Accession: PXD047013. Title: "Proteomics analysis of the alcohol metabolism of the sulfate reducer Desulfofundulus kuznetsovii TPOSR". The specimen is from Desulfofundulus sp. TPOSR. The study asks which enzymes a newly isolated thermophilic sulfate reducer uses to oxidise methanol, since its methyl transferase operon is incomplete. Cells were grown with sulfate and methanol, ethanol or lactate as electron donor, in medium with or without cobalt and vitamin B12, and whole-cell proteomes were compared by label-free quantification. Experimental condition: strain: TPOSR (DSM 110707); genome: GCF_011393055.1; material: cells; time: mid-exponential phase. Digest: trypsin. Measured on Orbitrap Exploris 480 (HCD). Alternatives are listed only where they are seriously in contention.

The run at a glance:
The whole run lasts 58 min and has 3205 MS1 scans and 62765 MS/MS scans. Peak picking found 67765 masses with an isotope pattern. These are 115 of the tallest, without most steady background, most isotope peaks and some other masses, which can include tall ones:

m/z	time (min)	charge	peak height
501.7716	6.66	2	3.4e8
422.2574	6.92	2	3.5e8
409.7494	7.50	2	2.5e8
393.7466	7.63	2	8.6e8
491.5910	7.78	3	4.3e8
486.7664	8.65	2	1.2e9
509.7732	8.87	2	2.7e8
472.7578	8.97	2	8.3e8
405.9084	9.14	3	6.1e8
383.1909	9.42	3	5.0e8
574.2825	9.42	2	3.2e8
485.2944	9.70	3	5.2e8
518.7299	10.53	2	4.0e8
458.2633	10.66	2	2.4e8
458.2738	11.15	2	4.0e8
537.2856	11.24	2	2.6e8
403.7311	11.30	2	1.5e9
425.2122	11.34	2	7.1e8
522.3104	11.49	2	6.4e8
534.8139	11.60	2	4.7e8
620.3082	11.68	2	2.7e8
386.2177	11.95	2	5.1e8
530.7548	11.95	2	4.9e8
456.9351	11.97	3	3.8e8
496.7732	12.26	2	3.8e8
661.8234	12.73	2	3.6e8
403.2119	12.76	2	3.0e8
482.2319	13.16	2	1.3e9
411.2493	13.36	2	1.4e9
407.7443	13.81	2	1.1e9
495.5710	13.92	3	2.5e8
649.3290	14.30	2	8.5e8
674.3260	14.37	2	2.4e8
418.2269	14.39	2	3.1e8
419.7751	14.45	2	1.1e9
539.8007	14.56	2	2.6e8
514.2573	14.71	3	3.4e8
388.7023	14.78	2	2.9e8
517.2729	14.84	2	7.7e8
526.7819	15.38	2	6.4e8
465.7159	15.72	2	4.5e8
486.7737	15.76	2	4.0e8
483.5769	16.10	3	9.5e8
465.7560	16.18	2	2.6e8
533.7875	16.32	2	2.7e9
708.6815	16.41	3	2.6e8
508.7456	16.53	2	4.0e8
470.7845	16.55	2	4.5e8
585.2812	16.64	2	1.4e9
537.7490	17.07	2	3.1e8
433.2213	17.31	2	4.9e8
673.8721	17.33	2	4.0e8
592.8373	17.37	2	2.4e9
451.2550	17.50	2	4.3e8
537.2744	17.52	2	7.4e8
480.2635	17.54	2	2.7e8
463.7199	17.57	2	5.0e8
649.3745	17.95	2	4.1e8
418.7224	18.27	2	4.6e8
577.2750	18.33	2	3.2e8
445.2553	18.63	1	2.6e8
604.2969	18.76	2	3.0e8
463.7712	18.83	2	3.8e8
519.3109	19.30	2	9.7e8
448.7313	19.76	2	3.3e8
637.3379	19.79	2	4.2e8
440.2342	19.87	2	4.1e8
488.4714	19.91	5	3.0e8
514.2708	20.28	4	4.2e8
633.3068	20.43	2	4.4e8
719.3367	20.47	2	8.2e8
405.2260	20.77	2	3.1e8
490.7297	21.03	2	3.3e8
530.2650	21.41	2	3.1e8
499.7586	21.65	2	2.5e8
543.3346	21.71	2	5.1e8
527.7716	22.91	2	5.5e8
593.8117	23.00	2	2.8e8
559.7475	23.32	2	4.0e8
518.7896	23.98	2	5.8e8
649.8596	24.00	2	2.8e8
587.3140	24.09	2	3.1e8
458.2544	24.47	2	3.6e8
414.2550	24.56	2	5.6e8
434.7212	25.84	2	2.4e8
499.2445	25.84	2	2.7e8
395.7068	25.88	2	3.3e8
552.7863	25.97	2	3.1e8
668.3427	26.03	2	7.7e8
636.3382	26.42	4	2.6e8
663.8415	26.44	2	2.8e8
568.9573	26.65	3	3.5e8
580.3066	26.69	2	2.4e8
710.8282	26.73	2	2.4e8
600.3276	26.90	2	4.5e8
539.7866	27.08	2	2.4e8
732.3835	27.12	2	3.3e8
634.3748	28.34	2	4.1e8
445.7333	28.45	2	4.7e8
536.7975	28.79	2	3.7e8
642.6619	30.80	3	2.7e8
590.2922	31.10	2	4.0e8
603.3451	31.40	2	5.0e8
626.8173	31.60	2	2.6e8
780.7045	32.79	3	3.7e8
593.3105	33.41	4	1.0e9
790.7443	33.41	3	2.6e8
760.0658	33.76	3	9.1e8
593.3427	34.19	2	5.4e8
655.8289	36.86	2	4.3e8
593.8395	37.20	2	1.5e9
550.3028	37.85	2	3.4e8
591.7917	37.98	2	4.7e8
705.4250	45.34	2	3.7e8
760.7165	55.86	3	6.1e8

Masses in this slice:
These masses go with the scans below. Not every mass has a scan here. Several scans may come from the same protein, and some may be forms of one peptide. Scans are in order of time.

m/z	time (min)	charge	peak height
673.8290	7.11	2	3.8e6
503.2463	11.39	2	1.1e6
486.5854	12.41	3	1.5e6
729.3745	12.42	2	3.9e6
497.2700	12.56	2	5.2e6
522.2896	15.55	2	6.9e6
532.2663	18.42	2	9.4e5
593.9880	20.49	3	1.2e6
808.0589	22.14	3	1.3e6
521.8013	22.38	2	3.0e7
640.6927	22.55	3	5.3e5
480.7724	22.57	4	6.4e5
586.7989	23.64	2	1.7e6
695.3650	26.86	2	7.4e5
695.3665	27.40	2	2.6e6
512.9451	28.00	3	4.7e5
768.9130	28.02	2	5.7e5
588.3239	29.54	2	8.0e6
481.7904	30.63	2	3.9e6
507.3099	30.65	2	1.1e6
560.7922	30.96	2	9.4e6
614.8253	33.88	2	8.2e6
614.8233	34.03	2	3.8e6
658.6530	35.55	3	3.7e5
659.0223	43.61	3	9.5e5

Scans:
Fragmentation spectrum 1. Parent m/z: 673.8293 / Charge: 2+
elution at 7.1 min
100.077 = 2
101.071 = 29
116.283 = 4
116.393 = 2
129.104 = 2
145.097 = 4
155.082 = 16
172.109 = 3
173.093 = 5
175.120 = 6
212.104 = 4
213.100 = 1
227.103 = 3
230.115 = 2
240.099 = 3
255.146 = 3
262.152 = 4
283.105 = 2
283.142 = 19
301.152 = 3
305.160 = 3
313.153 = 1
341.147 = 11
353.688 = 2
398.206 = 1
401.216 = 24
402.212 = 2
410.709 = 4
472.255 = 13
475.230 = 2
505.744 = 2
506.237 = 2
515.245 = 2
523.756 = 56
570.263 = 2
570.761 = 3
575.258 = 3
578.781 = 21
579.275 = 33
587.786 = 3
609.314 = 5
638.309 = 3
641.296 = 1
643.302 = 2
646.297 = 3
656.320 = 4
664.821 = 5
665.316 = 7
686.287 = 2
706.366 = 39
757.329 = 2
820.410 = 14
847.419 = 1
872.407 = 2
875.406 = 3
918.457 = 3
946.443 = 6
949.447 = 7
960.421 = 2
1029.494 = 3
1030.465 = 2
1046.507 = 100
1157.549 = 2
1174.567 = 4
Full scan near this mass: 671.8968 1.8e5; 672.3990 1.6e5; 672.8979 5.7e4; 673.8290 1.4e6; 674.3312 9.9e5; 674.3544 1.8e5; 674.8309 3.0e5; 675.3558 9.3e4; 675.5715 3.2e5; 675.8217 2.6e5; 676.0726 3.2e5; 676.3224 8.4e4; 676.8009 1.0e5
Interpreted peaks:
ion	m/z
y1 +R	175.12
y3 +PE	401.22
y4 +A	472.26
y5 +H	609.31
y6 +P	706.37
y6++	353.69
y7 +N	820.41
y7++	410.71
y8 +E	949.45
y8++	475.23
y9 +P	1046.51
y9++	523.76
y10 +Q	1174.57
y10++	587.79
y11++ +T	638.31
b2 +AT	173.09
b3 +Q	301.15
b4 +P	398.21
b6 +EN	641.30
b8 +PH	875.41
b9 +A	946.44
y9-NH3++	515.25
y10-NH3	1157.55
y10-H2O++	578.78
y10-NH3++	579.28
b2-H2O	155.08
b3-H2O	283.14
a2	145.10
prec-H2O++	664.82
prec-NH3++	665.32
internal NP	212.10
internal PE	227.10
internal TQ	230.12
internal PEN	341.15
internal PENPH	575.26
internal PENPHA	646.30
Q immonium	101.07
Ranked matches:
1. ATQPENPHAPER, 99%
Protein: MoxR-like ATPase (SAMN02745219_00196, A0A1M6ALU6, Desulfofundulus thermosubterraneus)

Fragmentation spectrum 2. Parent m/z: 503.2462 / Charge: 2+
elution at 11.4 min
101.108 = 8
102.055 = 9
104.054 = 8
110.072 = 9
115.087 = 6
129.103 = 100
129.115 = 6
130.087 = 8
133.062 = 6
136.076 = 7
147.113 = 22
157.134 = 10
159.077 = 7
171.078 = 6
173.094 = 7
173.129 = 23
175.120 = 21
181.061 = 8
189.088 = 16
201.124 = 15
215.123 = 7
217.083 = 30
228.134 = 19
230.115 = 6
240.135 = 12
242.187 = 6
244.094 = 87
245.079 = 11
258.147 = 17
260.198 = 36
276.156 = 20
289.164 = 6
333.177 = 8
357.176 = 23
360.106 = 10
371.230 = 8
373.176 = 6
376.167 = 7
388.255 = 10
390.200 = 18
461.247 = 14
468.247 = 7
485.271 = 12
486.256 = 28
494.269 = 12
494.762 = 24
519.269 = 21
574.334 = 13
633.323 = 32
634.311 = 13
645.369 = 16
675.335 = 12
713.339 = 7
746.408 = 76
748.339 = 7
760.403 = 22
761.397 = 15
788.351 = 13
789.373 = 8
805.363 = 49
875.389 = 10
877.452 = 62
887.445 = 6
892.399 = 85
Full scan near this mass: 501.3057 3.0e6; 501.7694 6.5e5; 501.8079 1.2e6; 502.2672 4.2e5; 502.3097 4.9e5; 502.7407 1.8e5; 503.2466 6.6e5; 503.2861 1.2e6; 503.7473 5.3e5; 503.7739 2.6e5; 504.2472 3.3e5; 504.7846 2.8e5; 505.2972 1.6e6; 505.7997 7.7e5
Interpreted peaks:
ion	m/z
y1 +R	175.12
y2 +N	289.16
y4 +MV	519.27
y6 +ND	748.34
y7 +G	805.36
y8 +S	892.40
b2 +IS	201.12
b3 +G	258.15
y7-NH3	788.35
b3-H2O	240.14
a2	173.13
M immonium	104.05
R immonium	129.12
Ranked matches:
1. ISGNDMVNR, 98%
Protein: Aldehyde ferredoxin oxidoreductase (GFC01_00380, A0A6N7ILA7, Desulfofundulus thermobenzoicus)

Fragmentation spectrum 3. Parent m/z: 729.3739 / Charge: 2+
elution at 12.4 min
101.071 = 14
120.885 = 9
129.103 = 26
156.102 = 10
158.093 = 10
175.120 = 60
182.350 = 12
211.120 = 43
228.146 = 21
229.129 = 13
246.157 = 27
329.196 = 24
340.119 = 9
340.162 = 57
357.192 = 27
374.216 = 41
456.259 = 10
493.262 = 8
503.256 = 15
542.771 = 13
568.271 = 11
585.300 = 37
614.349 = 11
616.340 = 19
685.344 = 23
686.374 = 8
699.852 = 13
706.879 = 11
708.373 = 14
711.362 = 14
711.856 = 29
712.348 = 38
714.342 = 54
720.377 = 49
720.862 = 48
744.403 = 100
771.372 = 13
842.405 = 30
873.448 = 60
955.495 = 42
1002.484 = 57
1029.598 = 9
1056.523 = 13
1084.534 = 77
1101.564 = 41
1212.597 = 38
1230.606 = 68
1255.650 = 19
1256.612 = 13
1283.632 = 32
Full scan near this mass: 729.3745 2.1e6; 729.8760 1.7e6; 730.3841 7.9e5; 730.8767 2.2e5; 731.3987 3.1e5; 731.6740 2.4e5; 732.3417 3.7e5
Interpreted peaks:
ion	m/z
y1 +R	175.12
y2 +A	246.16
y3 +Q	374.22
y4 +E	503.26
y5 +L	616.34
y7 +GA	744.40
y8 +E	873.45
y9 +E	1002.48
y10 +V	1101.56
y11 +E	1230.61
b2 +AR	228.15
b3 +E	357.19
b4 +V	456.26
b5 +E	585.30
b6 +E	714.34
b7 +G	771.37
b8 +A	842.41
b9 +L	955.50
b10 +E	1084.53
b10++	542.77
b11 +Q	1212.60
b12 +A	1283.63
y1-NH3	158.09
y2-NH3	229.13
y12-NH3++	685.34
b2-NH3	211.12
b3-NH3	340.16
b5-NH3	568.27
a3	329.20
prec-H2O++	720.38
prec-NH3++	720.86
Q immonium	101.07
Ranked matches:
1. AREVEEGALEQAR, 99%
Protein: 3'-phosphate/5'-hydroxy nucleic acid ligase (SAMN02745219_00991, A0A1M6DNX5, Desulfofundulus thermosubterraneus)

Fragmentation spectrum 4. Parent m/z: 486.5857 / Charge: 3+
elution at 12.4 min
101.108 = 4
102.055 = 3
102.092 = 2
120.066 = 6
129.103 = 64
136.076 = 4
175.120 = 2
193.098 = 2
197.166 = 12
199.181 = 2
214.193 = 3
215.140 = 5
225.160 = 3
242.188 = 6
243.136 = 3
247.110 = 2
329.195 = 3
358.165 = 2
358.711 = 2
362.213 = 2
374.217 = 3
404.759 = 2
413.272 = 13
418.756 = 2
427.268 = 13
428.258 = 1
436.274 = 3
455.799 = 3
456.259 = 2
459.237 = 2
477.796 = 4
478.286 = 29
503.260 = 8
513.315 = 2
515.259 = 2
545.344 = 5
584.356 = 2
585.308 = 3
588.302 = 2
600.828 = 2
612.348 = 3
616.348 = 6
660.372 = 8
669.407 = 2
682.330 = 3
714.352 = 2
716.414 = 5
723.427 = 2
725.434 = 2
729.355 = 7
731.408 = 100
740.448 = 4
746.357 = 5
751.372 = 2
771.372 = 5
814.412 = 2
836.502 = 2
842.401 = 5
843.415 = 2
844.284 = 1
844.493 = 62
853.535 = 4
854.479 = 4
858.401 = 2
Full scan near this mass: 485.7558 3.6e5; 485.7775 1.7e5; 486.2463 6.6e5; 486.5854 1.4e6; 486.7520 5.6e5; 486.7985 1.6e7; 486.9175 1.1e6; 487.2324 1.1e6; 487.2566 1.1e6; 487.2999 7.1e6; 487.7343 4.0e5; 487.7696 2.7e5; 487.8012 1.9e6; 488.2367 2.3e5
Same neutral mass as scan 3, in a different charge state and at about the same time. Shared peaks include that scan's b5, b6, b7, b8, y1, y3, y4 and y5.
Interpreted peaks:
ion	m/z
y1 +R	175.12
y3 +QA	374.22
y4 +E	503.26
y5 +L	616.35
b4	456.26
b5 +E	585.31
b6 +E	714.35
b7 +G	771.37
b8 +A	842.40
a3	329.20
a8	814.41
E immonium	102.06
Ranked matches:
1. AREVEEGALEQAR, 90%
Protein: 3'-phosphate/5'-hydroxy nucleic acid ligase (SAMN02745219_00991, A0A1M6DNX5, Desulfofundulus thermosubterraneus)

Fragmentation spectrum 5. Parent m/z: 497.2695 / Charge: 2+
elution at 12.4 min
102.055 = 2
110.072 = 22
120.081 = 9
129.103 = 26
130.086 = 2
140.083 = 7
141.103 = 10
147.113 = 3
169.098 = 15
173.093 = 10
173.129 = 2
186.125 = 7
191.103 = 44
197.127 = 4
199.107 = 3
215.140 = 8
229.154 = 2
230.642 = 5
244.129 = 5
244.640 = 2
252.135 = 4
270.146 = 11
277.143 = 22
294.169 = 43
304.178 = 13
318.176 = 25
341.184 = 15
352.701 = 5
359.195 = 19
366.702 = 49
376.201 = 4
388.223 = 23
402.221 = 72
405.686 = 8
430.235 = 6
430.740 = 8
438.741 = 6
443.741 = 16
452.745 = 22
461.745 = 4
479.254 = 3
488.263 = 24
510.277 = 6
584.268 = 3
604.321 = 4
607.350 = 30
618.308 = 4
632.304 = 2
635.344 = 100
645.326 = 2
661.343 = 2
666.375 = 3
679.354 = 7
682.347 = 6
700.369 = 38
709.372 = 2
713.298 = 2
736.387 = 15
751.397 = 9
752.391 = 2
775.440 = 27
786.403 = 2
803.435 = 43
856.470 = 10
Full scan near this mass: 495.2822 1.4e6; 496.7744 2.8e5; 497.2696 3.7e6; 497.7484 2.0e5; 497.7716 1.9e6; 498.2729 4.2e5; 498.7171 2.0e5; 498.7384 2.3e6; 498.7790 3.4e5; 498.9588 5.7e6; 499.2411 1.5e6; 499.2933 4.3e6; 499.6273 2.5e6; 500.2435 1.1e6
Interpreted peaks:
ion	m/z
y2 +TA	191.10
y4 +PA	359.20
y7 +PPF	700.37
y8 +R	856.47
b2 +HR	294.17
b4++ +PP	244.64
b5 +F	635.34
b5++	318.18
b6++ +P	366.70
b7 +A	803.44
b7++	402.22
b8++ +T	452.75
y2-H2O	173.09
y3-H2O	244.13
y4-H2O	341.18
b2-NH3	277.14
b7-NH3	786.40
b8-H2O++	443.74
a5	607.35
a7	775.44
internal PA-CO	141.10
internal PA	169.10
internal PAT-H2O	252.14
internal PAT	270.15
internal PPFPA	510.28
H immonium	110.07
F immonium	120.08
Ranked matches:
1. HRPPFPATA, 99%
Protein: NADH-quinone oxidoreductase subunit F (SAMN02745219_01617, A0A1M6G3T9, Desulfofundulus thermosubterraneus)

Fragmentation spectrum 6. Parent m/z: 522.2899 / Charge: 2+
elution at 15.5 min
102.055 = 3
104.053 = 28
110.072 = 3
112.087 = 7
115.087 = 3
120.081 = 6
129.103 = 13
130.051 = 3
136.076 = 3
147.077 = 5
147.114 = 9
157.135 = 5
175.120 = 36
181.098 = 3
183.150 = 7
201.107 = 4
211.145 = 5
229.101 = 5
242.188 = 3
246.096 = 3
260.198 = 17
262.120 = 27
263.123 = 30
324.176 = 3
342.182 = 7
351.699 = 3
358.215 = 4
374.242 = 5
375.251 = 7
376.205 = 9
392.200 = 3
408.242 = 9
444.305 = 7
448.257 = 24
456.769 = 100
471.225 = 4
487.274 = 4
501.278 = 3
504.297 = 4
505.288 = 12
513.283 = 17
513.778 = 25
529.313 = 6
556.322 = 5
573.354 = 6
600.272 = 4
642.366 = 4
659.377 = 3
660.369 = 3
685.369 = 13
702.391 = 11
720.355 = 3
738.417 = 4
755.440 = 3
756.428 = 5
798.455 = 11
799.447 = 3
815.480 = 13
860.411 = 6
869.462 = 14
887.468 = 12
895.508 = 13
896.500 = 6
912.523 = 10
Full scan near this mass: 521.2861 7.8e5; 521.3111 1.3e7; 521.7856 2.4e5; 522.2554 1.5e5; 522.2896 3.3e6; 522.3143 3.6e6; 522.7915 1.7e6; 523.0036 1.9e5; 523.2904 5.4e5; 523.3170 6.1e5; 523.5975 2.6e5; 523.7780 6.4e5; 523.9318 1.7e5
Interpreted peaks:
ion	m/z
y1 +R	175.12
y3 +IR	444.31
y4 +E	573.35
y5 +E	702.39
y5++	351.70
y6 +L	815.48
y6++	408.24
y7 +P	912.52
y7++	456.77
b2 +MP	229.10
b3 +L	342.18
b4 +E	471.23
b5 +E	600.27
b7 +IR	869.46
y4-NH3	556.32
y5-NH3	685.37
y6-NH3	798.46
y7-NH3	895.51
y7-NH3++	448.26
b3-H2O	324.18
a2	201.11
prec-H2O++	513.28
prec-NH3++	513.78
internal PL-CO	183.15
internal PL	211.15
internal PLEEIR	738.42
E immonium	102.06
M immonium	104.05
R-NH3 immonium	112.09
Ranked matches:
1. MPLEEIRR, 99%
Protein: Amidophosphoribosyltransferase (purF, A0A1M6IVF5, Desulfofundulus thermosubterraneus)

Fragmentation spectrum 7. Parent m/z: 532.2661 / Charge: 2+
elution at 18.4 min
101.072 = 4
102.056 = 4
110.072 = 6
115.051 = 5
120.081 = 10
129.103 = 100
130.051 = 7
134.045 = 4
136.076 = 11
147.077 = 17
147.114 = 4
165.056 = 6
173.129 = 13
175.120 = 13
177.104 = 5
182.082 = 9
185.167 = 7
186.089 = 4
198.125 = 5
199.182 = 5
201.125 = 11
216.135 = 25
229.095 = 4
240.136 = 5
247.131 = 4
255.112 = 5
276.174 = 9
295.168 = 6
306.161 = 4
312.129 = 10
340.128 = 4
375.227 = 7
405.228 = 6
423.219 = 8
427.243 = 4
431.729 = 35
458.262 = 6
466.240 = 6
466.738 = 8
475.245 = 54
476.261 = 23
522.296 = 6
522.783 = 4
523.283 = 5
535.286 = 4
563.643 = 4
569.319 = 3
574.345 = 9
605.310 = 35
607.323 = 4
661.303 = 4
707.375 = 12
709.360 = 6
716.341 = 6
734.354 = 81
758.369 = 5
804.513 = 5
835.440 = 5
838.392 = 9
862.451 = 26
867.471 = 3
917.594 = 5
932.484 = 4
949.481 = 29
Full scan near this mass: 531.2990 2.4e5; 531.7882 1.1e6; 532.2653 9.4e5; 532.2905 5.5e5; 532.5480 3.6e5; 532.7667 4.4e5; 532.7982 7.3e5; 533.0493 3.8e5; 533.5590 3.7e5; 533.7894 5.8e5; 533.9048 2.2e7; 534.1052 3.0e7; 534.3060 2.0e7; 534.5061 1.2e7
Interpreted peaks:
ion	m/z
y1 +D	134.05
y2 +I	247.13
y3 +K	375.23
y4 +F	522.30
y6 +GQ	707.38
y8 +GA	835.44
y9 +N	949.48
y9++	475.25
b2 +GG	115.05
b3 +N	229.10
y9-H2O++	466.24
b5-NH3	340.13
Q immonium	101.07
F immonium	120.08
Ranked matches:
1. GGNGAGQFKID, 99%
Protein: Stage 0 sporulation protein A homolog (SAMN02745219_00214, A0A1M6ANN2, Desulfofundulus thermosubterraneus)

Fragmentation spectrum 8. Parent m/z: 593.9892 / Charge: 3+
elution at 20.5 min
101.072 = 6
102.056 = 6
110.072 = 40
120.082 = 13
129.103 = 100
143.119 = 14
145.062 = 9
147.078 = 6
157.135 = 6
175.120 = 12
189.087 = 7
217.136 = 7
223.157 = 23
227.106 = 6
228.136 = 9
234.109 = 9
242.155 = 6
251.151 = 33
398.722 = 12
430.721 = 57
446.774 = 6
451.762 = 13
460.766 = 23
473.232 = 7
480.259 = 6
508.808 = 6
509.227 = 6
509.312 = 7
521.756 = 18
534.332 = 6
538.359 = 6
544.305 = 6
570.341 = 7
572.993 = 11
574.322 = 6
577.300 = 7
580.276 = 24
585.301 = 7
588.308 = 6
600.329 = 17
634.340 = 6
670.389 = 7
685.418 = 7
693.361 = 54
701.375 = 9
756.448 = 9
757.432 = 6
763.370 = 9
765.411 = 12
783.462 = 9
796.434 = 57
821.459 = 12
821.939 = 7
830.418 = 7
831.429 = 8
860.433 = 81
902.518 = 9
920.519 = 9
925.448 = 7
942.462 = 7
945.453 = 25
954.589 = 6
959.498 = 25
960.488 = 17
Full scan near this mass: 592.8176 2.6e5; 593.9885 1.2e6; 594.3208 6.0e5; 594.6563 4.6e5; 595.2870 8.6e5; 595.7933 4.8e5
Interpreted peaks:
ion	m/z
y1 +R	175.12
y5	634.34
y6 +E	763.37
y7 +P	860.43
y7++	430.72
y8 +V	959.50
y8++	480.26
y9++ +K	544.31
y13++	765.41
y14++ +L	821.94
b2 +HL	251.15
b4 +EE	509.23
b5 +A	580.28
b6 +L	693.36
b7 +K	821.46
b8 +V	920.52
b8++	460.77
y5-CH4SO	570.34
y7-CH4SO	796.43
y7-CH4SO++	398.72
y8-NH3	942.46
b8-H2O	902.52
b8-H2O++	451.76
a2	223.16
prec-NH3+++	588.31
internal PE	227.11
Q immonium	101.07
E immonium	102.06
H immonium	110.07
Ranked matches:
1. HLEEALKVPEM[Oxidation]IQAR, 99%
Protein: Tetratricopeptide repeat-containing protein (SAMN02745219_01555, A0A1M6FUH9, Desulfofundulus thermosubterraneus)

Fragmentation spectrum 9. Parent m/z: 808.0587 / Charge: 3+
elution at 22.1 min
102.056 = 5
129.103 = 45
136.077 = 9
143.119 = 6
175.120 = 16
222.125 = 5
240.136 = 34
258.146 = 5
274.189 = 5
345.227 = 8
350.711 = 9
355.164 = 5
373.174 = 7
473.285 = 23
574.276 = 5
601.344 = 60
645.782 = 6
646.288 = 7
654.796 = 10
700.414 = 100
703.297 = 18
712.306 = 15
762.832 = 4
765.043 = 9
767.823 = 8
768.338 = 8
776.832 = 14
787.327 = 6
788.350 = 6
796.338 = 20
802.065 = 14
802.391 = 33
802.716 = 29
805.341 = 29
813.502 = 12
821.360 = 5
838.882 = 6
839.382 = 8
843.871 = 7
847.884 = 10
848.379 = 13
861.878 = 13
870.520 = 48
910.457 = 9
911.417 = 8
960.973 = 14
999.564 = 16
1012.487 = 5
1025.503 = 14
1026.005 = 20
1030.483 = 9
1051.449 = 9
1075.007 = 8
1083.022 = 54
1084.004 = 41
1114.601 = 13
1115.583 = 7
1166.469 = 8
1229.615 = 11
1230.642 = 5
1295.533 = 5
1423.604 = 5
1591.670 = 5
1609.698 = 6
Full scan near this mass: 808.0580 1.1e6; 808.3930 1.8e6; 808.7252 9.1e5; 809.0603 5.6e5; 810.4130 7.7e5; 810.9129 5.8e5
Interpreted peaks:
ion	m/z
y1 +R	175.12
y2 +V	274.19
y3 +A	345.23
y4 +Q	473.29
y5 +Q	601.34
y6 +V	700.41
y6++	350.71
y7 +I	813.50
y8 +G	870.52
y9 +E	999.56
y10 +D	1114.60
y11 +D	1229.62
y16++	910.46
y17++ +T	960.97
y18++ +E	1025.50
y19++ +D	1083.02
y20+++ +K	765.04
b2 +EK	258.15
b3 +D	373.17
b9	1030.48
b11++ +YD	654.80
b12 +D	1423.60
b12++	712.31
b13++ +E	776.83
b14++ +G	805.34
b15++ +I	861.88
b16++ +V	911.42
b19++ +QQA	1075.01
b2-H2O	240.14
b3-H2O	355.16
b9-H2O	1012.49
b11-H2O++	645.78
b12-H2O++	703.30
b13-H2O++	767.82
b14-H2O	1591.67
b14-H2O++	796.34
a1	102.06
prec-H2O+++	802.07
prec-NH3+++	802.39
Y immonium	136.08
b11-H2O++ M+1	646.29
y18++ M+1	1026.01
Ranked matches:
1. EKDETAREAYDDEGIVQQAVR, 99%
Protein: Delta-aminolevulinic acid dehydratase (SAMN02745219_03070, A0A1M6L797, Desulfofundulus thermosubterraneus)

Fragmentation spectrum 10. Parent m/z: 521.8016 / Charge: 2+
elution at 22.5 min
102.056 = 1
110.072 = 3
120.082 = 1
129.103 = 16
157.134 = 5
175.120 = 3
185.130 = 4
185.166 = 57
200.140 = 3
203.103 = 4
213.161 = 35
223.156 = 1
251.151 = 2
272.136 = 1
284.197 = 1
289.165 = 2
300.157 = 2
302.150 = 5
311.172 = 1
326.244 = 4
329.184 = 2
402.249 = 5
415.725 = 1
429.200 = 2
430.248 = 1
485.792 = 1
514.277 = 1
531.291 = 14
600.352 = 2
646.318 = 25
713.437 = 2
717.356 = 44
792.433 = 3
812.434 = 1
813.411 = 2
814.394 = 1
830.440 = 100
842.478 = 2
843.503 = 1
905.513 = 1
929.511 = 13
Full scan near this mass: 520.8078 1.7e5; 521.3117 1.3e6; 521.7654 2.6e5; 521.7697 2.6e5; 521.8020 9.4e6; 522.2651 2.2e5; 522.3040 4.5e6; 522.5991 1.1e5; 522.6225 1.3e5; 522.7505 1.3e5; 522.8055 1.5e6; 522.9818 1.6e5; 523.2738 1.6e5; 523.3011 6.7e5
Interpreted peaks:
ion	m/z
y1 +R	175.12
y2 +N	289.17
y3 +I	402.25
y4 +E	531.29
y5 +D	646.32
y6 +A	717.36
y7 +L	830.44
y7++	415.73
y8 +V	929.51
b2 +IV	213.16
b3 +L	326.24
y2-NH3	272.14
y7-H2O	812.43
y7-NH3	813.41
a2	185.17
internal LA-CO	157.13
internal LA	185.13
internal VLA	284.20
internal LAD	300.16
internal LADE	429.20
E immonium	102.06
Ranked matches:
1. IVLADEINR, 99%
Protein: MoxR-like ATPase (SAMN02745219_00196, A0A1M6ALU6, Desulfofundulus thermosubterraneus)

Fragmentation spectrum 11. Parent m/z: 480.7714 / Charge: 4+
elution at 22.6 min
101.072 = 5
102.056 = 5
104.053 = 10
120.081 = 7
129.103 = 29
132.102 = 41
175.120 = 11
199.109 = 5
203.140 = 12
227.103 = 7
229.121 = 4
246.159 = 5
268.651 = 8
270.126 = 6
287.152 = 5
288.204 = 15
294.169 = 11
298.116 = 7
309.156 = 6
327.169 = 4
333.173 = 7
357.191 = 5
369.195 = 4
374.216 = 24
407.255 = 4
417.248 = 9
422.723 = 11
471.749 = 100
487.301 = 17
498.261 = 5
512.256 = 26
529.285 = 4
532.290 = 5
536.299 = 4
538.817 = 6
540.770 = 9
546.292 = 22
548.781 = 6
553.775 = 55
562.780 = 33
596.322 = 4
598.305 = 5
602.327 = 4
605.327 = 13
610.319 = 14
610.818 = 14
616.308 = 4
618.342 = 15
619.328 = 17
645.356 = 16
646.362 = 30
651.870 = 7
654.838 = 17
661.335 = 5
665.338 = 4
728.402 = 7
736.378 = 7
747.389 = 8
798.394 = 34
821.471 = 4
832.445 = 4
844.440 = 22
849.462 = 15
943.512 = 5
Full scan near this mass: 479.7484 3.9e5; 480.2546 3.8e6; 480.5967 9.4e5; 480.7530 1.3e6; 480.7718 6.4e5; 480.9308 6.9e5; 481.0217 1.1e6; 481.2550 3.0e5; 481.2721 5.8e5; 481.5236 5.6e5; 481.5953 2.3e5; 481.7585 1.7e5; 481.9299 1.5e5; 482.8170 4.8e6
Interpreted peaks:
ion	m/z
y1 +R	175.12
y2 +A	246.16
y3 +Q	374.22
y4 +I	487.30
y5 +M	618.34
y6 +E	747.39
y7 +P	844.44
y7++	422.72
y8 +V	943.51
b2 +RH	294.17
b3 +L	407.26
b4 +E	536.30
b4++	268.65
b5 +E	665.34
b5++	333.17
b6 +A	736.38
b7 +L	849.46
b9++ +KV	538.82
b11++ +PE	651.87
y3-NH3	357.19
a7	821.47
Q immonium	101.07
E immonium	102.06
M immonium	104.05
Ranked matches:
1. RHLEEALKVPEMIQAR, 99%
Protein: Tetratricopeptide repeat-containing protein (SAMN02745219_01555, A0A1M6FUH9, Desulfofundulus thermosubterraneus)

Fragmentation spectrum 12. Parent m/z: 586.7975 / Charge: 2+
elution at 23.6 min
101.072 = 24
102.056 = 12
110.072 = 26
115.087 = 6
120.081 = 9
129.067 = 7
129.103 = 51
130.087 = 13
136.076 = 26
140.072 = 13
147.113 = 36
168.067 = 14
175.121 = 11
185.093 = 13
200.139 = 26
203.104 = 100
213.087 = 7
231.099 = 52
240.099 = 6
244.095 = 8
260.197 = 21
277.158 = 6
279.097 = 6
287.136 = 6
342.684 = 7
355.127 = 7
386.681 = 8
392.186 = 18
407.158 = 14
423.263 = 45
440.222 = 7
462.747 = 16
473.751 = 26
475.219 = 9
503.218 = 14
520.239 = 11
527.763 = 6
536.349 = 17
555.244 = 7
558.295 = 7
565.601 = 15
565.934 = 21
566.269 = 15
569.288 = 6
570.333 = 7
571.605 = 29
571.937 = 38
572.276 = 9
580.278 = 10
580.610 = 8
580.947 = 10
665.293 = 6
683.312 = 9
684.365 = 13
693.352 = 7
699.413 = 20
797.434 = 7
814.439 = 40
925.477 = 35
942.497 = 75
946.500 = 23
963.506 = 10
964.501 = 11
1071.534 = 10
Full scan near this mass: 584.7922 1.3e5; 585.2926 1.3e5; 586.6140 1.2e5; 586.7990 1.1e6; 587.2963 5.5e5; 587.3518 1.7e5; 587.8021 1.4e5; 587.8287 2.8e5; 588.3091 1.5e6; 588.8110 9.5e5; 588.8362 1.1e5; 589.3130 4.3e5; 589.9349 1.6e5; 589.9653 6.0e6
Interpreted peaks:
ion	m/z
y1 +K	147.11
y2 +I	260.20
y3 +Y	423.26
y4 +I	536.35
y5 +Y	699.41
y6 +D	814.44
y7 +Q	942.50
y8 +E	1071.53
b2 +TE	231.10
y1-H2O	129.10
y1-NH3	130.09
y7-NH3	925.48
y7-H2O++	462.75
y8-NH3++	527.76
b2-H2O	213.09
a2	203.10
internal QD	244.10
internal YI	277.16
internal DY	279.10
internal DYI	392.19
internal QDY	407.16
internal YIY	440.22
internal QDYI	520.24
internal DYIY	555.24
Q immonium	101.07
E immonium	102.06
Y immonium	136.08
Ranked matches:
1. TEQDYIYIK, 99%
Protein: Stage 0 sporulation protein A homolog (SAMN02745219_00214, A0A1M6ANN2, Desulfofundulus thermosubterraneus)

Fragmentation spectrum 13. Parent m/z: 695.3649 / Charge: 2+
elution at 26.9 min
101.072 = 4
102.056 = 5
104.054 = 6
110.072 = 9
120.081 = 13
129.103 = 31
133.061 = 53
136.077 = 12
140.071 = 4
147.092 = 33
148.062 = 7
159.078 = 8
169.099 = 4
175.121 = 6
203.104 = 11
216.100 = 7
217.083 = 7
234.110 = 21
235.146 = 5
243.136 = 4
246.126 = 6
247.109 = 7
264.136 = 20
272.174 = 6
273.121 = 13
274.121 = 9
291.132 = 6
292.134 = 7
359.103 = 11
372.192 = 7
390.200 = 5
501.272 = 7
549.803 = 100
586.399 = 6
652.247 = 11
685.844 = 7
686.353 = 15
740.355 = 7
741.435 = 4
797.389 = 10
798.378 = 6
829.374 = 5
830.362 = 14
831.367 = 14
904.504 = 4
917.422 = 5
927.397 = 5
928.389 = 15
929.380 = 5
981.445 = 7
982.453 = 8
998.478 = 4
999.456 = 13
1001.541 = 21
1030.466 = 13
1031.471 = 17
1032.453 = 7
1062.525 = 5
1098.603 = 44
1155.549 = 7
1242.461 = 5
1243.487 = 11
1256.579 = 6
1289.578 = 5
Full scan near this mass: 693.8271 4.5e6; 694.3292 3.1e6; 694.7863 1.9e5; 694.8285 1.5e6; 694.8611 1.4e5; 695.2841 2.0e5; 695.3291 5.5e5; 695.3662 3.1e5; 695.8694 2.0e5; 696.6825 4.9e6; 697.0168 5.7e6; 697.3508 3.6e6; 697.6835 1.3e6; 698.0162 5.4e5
Interpreted peaks:
ion	m/z
y1 +R	175.12
y2 +P	272.17
y6	741.44
y7 +Y	904.50
y8 +P	1001.54
y8++	501.27
y9 +P	1098.60
y9++	549.80
b2 +QY	292.13
b2-H2O	274.12
a1	101.07
a2	264.14
prec-H2O++	686.35
E immonium	102.06
Y immonium	136.08
Ranked matches:
1. QYPPYEQVIPR, 99%
Protein: Beta sliding clamp (SAMN02745219_00792, A0A1M6D1A6, Desulfofundulus thermosubterraneus)

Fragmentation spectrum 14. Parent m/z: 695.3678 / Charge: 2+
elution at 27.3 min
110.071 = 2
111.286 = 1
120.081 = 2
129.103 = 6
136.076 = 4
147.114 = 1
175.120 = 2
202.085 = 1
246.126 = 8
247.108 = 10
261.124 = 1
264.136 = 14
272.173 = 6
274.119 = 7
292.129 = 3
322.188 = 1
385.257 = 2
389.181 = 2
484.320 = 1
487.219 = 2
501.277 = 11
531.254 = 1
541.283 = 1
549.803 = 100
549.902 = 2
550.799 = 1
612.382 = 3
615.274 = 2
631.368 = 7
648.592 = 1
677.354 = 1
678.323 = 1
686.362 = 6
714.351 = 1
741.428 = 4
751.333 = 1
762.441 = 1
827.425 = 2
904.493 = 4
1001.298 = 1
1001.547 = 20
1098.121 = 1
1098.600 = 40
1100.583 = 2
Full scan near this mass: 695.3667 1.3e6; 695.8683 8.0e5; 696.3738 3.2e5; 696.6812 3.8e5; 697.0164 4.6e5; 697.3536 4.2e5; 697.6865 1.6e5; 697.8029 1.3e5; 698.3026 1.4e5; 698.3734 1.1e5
The same precursor as scan 13 and at about the same time. Recurring here: that scan's y1, y2, y6, y7, y8, y8++, y9 and y9++.
Interpreted peaks:
ion	m/z
y1 +R	175.12
y2 +P	272.17
y3 +I	385.26
y5 +QV	612.38
y6 +E	741.43
y7 +Y	904.49
y8 +P	1001.55
y8++	501.28
y9 +P	1098.60
y9++	549.80
b2 +QY	292.13
b3 +P	389.18
b2-H2O	274.12
a2	264.14
prec-H2O++	686.36
internal YP	261.12
internal PPYE	487.22
internal PPYEQV	714.35
Y immonium	136.08
Ranked matches:
1. QYPPYEQVIPR, 99%
Protein: Beta sliding clamp (SAMN02745219_00792, A0A1M6D1A6, Desulfofundulus thermosubterraneus)

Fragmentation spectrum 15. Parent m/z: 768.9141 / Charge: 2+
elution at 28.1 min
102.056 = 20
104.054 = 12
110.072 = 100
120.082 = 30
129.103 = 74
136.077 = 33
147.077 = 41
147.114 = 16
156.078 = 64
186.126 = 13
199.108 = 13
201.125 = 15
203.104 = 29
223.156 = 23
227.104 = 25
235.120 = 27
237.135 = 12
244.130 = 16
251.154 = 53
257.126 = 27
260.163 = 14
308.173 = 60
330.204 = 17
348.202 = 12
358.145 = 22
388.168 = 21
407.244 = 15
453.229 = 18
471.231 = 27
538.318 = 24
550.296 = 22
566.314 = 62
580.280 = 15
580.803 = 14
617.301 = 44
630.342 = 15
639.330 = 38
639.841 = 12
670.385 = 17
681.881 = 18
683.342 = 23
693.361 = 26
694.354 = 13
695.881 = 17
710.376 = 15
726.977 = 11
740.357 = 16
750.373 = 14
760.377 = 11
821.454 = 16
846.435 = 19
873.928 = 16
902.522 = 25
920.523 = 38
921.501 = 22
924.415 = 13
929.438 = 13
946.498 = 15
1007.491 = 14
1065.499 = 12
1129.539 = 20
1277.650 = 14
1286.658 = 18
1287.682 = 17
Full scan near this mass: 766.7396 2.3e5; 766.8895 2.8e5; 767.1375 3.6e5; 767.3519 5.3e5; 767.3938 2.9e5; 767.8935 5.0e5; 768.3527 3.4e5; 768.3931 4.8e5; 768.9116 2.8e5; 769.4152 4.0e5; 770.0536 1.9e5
Against scan 8, the neutral mass is about 243.13 Da lighter. Shared peaks include that scan's b2, b5, b6, b7 and b8. Moved by the same mass: scan 8's y7 to 617.30 (y5 here).
Interpreted peaks:
ion	m/z
y1 +Q	147.08
y2 +I	260.16
y5 +PEM	617.30
y11	1286.66
b2 +HL	251.15
b5 +EEA	580.28
b6 +L	693.36
b7 +K	821.45
b8 +V	920.52
b11 +PEM	1277.65
b11++	639.33
b12++ +I	695.88
b8-H2O	902.52
b11-H2O++	630.34
a2	223.16
internal PEM	358.15
internal PEMI	471.23
E immonium	102.06
M immonium	104.05
H immonium	110.07
Ranked matches:
1. HLEEALKVPEMIQ, 99%
Protein: Tetratricopeptide repeat-containing protein (SAMN02745219_01555, A0A1M6FUH9, Desulfofundulus thermosubterraneus)

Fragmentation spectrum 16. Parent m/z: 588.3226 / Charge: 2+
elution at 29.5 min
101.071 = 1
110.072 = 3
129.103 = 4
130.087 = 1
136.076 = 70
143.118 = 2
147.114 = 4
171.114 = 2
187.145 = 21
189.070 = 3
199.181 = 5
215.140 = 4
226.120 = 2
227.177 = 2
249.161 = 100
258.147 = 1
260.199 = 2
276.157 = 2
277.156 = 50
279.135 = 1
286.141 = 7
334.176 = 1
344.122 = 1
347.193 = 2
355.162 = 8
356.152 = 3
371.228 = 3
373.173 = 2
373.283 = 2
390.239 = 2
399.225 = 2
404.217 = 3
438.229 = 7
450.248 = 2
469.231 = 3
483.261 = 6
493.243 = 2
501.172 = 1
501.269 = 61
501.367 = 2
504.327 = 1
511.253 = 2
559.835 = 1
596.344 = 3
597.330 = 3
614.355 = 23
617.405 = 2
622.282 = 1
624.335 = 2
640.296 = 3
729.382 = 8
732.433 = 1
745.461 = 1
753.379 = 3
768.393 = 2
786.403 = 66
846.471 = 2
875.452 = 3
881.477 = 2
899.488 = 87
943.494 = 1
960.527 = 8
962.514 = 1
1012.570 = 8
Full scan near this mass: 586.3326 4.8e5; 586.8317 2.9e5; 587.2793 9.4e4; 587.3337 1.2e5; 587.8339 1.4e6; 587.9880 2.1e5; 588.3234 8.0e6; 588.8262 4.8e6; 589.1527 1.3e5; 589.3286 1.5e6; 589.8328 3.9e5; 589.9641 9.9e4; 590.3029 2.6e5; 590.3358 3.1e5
Interpreted peaks:
ion	m/z
y1 +K	147.11
y2 +E	276.16
y3 +A	347.19
y4 +G	404.22
y5 +P	501.27
y6 +L	614.36
y7 +D	729.38
y8 +G	786.40
y9 +L	899.49
y9++	450.25
y10 +L	1012.57
b2 +YL	277.16
b3 +L	390.24
y1-H2O	129.10
y1-NH3	130.09
y2-H2O	258.15
y5-H2O	483.26
y6-H2O	596.34
y6-NH3	597.33
y8-H2O	768.39
y9-H2O	881.48
a2	249.16
internal LG-CO	143.12
internal LG	171.11
internal LL-CO	199.18
internal PGA	226.12
internal LL	227.18
internal LGD	286.14
internal PGAE	355.16
internal LLGD	399.23
Y immonium	136.08
Ranked matches:
1. YLLGDLPGAEK, 99%
Protein: Tetratricopeptide repeat-containing protein (SAMN02745219_01555, A0A1M6FUH9, Desulfofundulus thermosubterraneus)

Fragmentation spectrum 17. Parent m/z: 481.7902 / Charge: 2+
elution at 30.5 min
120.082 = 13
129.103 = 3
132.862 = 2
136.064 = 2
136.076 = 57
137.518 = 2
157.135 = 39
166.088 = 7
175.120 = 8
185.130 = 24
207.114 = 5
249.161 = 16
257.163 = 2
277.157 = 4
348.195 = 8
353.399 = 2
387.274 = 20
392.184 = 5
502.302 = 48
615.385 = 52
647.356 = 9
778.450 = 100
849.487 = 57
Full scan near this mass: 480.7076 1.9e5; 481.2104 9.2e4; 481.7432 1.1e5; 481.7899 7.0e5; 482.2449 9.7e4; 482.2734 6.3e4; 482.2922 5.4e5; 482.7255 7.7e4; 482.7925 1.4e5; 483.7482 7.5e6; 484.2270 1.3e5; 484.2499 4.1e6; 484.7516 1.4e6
Interpreted peaks:
ion	m/z
y1 +R	175.12
y3 +IV	387.27
y4 +D	502.30
y5 +L	615.39
y6 +Y	778.45
y7 +A	849.49
b2 +LA	185.13
b3 +Y	348.20
y2-NH3	257.16
a2	157.14
internal YL-CO	249.16
internal YL	277.16
internal YLD	392.18
Y immonium	136.08
Ranked matches:
1. LAYLDIVR, 99%
Protein: Delta-aminolevulinic acid dehydratase (SAMN02745219_03070, A0A1M6L797, Desulfofundulus thermosubterraneus)

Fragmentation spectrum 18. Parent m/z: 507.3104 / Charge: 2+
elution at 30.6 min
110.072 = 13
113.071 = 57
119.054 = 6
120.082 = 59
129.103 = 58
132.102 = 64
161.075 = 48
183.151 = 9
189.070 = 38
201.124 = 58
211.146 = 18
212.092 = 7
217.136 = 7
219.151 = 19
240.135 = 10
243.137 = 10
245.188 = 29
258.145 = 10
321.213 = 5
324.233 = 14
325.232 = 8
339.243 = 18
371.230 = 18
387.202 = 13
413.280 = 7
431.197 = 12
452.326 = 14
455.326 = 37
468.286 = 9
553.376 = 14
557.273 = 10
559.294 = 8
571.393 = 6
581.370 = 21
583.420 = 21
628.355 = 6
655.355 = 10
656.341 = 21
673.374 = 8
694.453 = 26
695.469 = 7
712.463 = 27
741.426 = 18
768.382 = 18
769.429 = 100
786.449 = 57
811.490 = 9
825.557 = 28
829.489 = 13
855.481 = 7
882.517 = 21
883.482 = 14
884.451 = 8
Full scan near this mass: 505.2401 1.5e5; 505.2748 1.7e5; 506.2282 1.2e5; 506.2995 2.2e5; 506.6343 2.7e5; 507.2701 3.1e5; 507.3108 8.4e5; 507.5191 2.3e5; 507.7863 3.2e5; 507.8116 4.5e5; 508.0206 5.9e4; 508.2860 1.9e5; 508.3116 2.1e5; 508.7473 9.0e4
Interpreted peaks:
ion	m/z
y1 +L	132.10
y2 +I	245.19
y4 +PI	455.33
y5 +K	583.42
y6 +E	712.46
y7 +I	825.56
y7++	413.28
b2 +GM	189.07
b4 +IE	431.20
b5 +K	559.29
b6 +P	656.34
b7 +I	769.43
b8 +I	882.52
y6-H2O	694.45
a2	161.08
a6	628.36
internal PI-CO	183.15
internal PI	211.15
internal EK-H2O	240.14
internal IE	243.14
internal EK	258.15
internal KPI	339.24
internal IEK	371.23
internal KPII	452.33
internal IEKP	468.29
Ranked matches:
1. GMIEKPIIL, 99%
Protein: NADH-quinone oxidoreductase subunit F (SAMN02745219_01617, A0A1M6G3T9, Desulfofundulus thermosubterraneus)

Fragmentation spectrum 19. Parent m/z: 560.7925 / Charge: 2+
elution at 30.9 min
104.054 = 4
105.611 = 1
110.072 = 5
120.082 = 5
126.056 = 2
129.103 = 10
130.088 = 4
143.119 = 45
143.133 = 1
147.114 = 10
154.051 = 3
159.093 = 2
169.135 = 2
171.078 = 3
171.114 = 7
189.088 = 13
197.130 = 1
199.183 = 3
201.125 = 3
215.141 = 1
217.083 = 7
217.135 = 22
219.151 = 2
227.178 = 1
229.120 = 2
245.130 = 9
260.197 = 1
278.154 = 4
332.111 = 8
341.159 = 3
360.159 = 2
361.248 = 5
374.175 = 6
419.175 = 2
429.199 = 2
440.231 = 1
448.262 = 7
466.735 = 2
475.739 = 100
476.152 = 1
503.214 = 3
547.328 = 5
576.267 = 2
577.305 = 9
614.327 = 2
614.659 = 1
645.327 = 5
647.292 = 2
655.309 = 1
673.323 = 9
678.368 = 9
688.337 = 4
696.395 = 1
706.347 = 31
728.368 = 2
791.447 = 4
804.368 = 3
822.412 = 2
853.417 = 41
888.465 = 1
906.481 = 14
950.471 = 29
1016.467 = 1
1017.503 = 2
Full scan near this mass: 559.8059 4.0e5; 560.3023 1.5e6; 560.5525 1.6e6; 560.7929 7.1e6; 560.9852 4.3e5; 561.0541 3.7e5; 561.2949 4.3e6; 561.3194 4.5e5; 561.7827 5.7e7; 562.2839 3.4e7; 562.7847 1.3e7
Interpreted peaks:
ion	m/z
y1 +K	147.11
y2 +M	278.15
y4 +GL	448.26
y5 +E	577.31
y6 +E	706.35
y7 +F	853.42
y8 +P	950.47
y8++	475.74
b2 +GI	171.11
b6	673.32
y1-H2O	129.10
y1-NH3	130.09
y6-H2O	688.34
y8-H2O++	466.74
b6-H2O	655.31
a2	143.12
a6	645.33
internal PF-CO	217.14
internal PF	245.13
internal PFE	374.18
internal EEGL	429.20
internal PFEE	503.21
M immonium	104.05
F immonium	120.08
Ranked matches:
1. GIPFEEGLMK, 99%
Protein: a variant or close relative of Amidophosphoribosyltransferase (purF, A0A1M6IVF5, Desulfofundulus thermosubterraneus)

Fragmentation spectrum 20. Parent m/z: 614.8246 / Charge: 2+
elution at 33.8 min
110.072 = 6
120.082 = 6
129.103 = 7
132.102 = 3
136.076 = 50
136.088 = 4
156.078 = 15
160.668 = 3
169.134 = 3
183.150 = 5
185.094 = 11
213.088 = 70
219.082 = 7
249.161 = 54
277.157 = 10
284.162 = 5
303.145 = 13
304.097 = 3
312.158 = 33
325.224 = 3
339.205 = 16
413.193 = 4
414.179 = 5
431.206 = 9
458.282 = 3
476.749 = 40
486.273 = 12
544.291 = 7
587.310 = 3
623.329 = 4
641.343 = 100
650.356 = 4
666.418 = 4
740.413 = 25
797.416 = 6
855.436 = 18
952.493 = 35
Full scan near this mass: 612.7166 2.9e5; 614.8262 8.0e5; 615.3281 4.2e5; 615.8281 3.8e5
Interpreted peaks:
ion	m/z
y1 +H	156.08
y2 +F	303.15
y3 +Q	431.21
y4 +I	544.29
y5 +P	641.34
y6 +V	740.41
y7 +D	855.44
y8 +P	952.49
y8++	476.75
b2 +YL	277.16
y3-H2O	413.19
y3-NH3	414.18
a2	249.16
internal PD-CO	185.09
internal PD	213.09
internal PDV	312.16
internal PIQ	339.21
internal PIQF	486.27
internal PDVPIQ	650.36
H immonium	110.07
F immonium	120.08
Y immonium	136.08
Ranked matches:
1. YLPDVPIQFH, 99%
Protein: Beta sliding clamp (SAMN02745219_00792, A0A1M6D1A6, Desulfofundulus thermosubterraneus)

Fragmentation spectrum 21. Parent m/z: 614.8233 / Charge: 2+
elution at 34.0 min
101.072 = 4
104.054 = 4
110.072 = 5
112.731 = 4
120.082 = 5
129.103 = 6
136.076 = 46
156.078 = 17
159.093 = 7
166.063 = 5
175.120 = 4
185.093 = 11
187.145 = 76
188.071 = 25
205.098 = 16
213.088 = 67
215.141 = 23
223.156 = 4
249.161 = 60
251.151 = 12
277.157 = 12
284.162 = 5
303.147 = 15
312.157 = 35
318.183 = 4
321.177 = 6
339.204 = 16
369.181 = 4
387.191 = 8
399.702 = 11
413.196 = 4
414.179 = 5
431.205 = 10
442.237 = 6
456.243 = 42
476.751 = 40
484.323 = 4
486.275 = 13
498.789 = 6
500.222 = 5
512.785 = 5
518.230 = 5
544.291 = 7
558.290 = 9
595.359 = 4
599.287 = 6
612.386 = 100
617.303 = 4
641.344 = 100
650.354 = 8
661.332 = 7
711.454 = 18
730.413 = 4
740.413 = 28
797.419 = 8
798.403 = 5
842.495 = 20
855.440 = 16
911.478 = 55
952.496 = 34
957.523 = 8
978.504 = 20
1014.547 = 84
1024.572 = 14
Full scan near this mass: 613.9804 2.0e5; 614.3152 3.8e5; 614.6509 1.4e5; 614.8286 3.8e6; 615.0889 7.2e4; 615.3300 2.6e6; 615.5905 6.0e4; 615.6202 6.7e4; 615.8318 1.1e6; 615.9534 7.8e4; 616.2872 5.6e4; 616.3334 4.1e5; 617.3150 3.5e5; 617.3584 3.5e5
Same precursor as scan 20 and at about the same time. Recurring here: that scan's y2, y3, y4, y5, y6, y7, y8 and y8++.
Interpreted peaks:
ion	m/z
y1 +H	156.08
y2 +F	303.15
y3 +Q	431.21
y4 +I	544.29
y5 +P	641.34
y5++	321.18
y6 +V	740.41
y7 +D	855.44
y8 +P	952.50
y8++	476.75
b2 +YL	277.16
y3-H2O	413.20
y3-NH3	414.18
a2	249.16
internal PDV	312.16
internal PIQ	339.20
internal PIQF	486.28
internal PDVPIQ	650.35
Q immonium	101.07
H immonium	110.07
F immonium	120.08
Y immonium	136.08
Ranked matches:
1. YLPDVPIQFH, 99%
Protein: Beta sliding clamp (SAMN02745219_00792, A0A1M6D1A6, Desulfofundulus thermosubterraneus)

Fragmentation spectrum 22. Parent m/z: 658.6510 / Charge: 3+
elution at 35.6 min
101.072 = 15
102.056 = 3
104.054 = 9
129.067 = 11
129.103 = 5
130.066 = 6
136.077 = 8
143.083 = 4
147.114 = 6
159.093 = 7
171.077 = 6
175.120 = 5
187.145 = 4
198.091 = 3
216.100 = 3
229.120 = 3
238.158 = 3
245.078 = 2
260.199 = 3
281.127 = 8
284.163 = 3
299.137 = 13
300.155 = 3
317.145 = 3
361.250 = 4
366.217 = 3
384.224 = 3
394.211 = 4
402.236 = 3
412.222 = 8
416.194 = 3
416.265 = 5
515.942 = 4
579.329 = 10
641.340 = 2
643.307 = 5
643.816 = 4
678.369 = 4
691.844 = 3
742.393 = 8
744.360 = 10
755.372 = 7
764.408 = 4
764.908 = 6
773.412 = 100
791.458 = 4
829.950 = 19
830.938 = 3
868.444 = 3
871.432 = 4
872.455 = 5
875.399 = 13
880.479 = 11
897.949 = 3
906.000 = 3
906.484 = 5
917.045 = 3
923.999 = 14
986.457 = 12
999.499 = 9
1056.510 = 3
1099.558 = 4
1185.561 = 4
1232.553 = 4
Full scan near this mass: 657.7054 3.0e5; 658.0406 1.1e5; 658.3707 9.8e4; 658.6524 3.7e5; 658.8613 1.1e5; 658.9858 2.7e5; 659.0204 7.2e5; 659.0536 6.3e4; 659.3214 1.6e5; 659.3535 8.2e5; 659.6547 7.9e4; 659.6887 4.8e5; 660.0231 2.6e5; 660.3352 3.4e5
Interpreted peaks:
ion	m/z
y1 +R	175.12
y3 +QI	416.27
y4 +Y	579.33
y5 +Y	742.39
y6 +E	871.43
y7 +D	986.46
y8 +L	1099.56
b5	643.31
b6 +T	744.36
b7 +M	875.40
b10 +LDE	1232.55
Q immonium	101.07
E immonium	102.06
M immonium	104.05
Y immonium	136.08
Ranked matches:
1. REELDTMLDEYYQIR, 99%
Protein: Aldehyde ferredoxin oxidoreductase (GFC01_00380, A0A6N7ILA7, Desulfofundulus thermobenzoicus)

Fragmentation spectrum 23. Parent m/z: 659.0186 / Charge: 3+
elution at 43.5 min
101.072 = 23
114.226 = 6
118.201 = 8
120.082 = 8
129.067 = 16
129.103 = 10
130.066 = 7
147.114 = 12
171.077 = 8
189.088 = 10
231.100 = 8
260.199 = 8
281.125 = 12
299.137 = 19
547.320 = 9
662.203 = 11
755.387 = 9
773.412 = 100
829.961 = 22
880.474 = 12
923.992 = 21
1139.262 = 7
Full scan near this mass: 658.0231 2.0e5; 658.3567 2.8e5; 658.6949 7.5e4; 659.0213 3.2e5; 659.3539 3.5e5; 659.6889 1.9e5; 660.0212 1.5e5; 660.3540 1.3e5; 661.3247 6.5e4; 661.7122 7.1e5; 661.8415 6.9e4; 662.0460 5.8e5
Interpreted peaks: none
Ranked matches: unknown

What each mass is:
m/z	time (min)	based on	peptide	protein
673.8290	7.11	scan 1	ATQPENPHAPER	MoxR-like ATPase (A0A1M6ALU6)
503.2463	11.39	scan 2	ISGNDMVNR	Aldehyde ferredoxin oxidoreductase (A0A6N7ILA7)
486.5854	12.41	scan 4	AREVEEGALEQAR	3'-phosphate/5'-hydroxy nucleic acid ligase (A0A1M6DNX5)
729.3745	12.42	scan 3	AREVEEGALEQAR	3'-phosphate/5'-hydroxy nucleic acid ligase (A0A1M6DNX5)
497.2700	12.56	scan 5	HRPPFPATA	NADH-quinone oxidoreductase subunit F (A0A1M6G3T9)
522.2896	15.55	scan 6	MPLEEIRR	purF
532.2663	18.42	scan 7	GGNGAGQFKID	Stage 0 sporulation protein A homolog (A0A1M6ANN2)
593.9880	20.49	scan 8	HLEEALKVPEM[Oxidation]IQAR	Tetratricopeptide repeat-containing protein (A0A1M6FUH9)
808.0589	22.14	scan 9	EKDETAREAYDDEGIVQQAVR	Delta-aminolevulinic acid dehydratase (A0A1M6L797)
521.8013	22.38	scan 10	IVLADEINR	MoxR-like ATPase (A0A1M6ALU6)
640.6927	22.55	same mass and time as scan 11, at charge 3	RHLEEALKVPEMIQAR	Tetratricopeptide repeat-containing protein (A0A1M6FUH9)
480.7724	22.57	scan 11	RHLEEALKVPEMIQAR	Tetratricopeptide repeat-containing protein (A0A1M6FUH9)
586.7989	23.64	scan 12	TEQDYIYIK	Stage 0 sporulation protein A homolog (A0A1M6ANN2)
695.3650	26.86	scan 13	QYPPYEQVIPR	Beta sliding clamp (A0A1M6D1A6)
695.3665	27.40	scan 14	QYPPYEQVIPR	Beta sliding clamp (A0A1M6D1A6)
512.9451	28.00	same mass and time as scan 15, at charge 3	HLEEALKVPEMIQ	Tetratricopeptide repeat-containing protein (A0A1M6FUH9)
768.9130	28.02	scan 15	HLEEALKVPEMIQ	Tetratricopeptide repeat-containing protein (A0A1M6FUH9)
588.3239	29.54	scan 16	YLLGDLPGAEK	Tetratricopeptide repeat-containing protein (A0A1M6FUH9)
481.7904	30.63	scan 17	LAYLDIVR	Delta-aminolevulinic acid dehydratase (A0A1M6L797)
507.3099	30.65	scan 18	GMIEKPIIL	NADH-quinone oxidoreductase subunit F (A0A1M6G3T9)
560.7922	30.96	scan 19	GIPFEEGLMK	a variant or close relative of purF
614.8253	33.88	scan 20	YLPDVPIQFH	Beta sliding clamp (A0A1M6D1A6)
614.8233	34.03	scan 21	YLPDVPIQFH	Beta sliding clamp (A0A1M6D1A6)
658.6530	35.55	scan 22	REELDTMLDEYYQIR	Aldehyde ferredoxin oxidoreductase (A0A6N7ILA7)
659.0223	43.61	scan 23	no label	-

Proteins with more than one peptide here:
- Scans 1 and 10: 2 peptides of MoxR-like ATPase (SAMN02745219_00196, A0A1M6ALU6, Desulfofundulus thermosubterraneus). These scans cover residues 135-143 and 263-274 of its 352 residues.
- Scans 2 and 22: 2 peptides of Aldehyde ferredoxin oxidoreductase (GFC01_00380, A0A6N7ILA7, Desulfofundulus thermobenzoicus). These scans cover residues 273-281 and 577-591 of its 612 residues.
- Scans 5 and 18: 2 peptides of NADH-quinone oxidoreductase subunit F (SAMN02745219_01617, A0A1M6G3T9, Desulfofundulus thermosubterraneus). These scans cover residues 136-144 and 326-334 of its 634 residues.
- Scans 6 and 19: 2 peptides of Amidophosphoribosyltransferase (purF, A0A1M6IVF5, Desulfofundulus thermosubterraneus) or of its close relatives.
- Scans 7 and 12: 2 peptides of Stage 0 sporulation protein A homolog (SAMN02745219_00214, A0A1M6ANN2, Desulfofundulus thermosubterraneus). These scans cover residues 143-153 and 176-184 of its 261 residues.
- Scans 8, 11, 15 and 16: 4 peptides of Tetratricopeptide repeat-containing protein (SAMN02745219_01555, A0A1M6FUH9, Desulfofundulus thermosubterraneus). These scans cover residues 191-206 and 239-249 of its 310 residues.
- Scans 9 and 17: 2 peptides of Delta-aminolevulinic acid dehydratase (SAMN02745219_03070, A0A1M6L797, Desulfofundulus thermosubterraneus). These scans cover residues 84-104 and 251-258 of its 325 residues.
- Scans 13, 14, 20 and 21: 2 peptides of Beta sliding clamp (SAMN02745219_00792, A0A1M6D1A6, Desulfofundulus thermosubterraneus). These scans cover residues 80-89 and 241-251 of its 369 residues.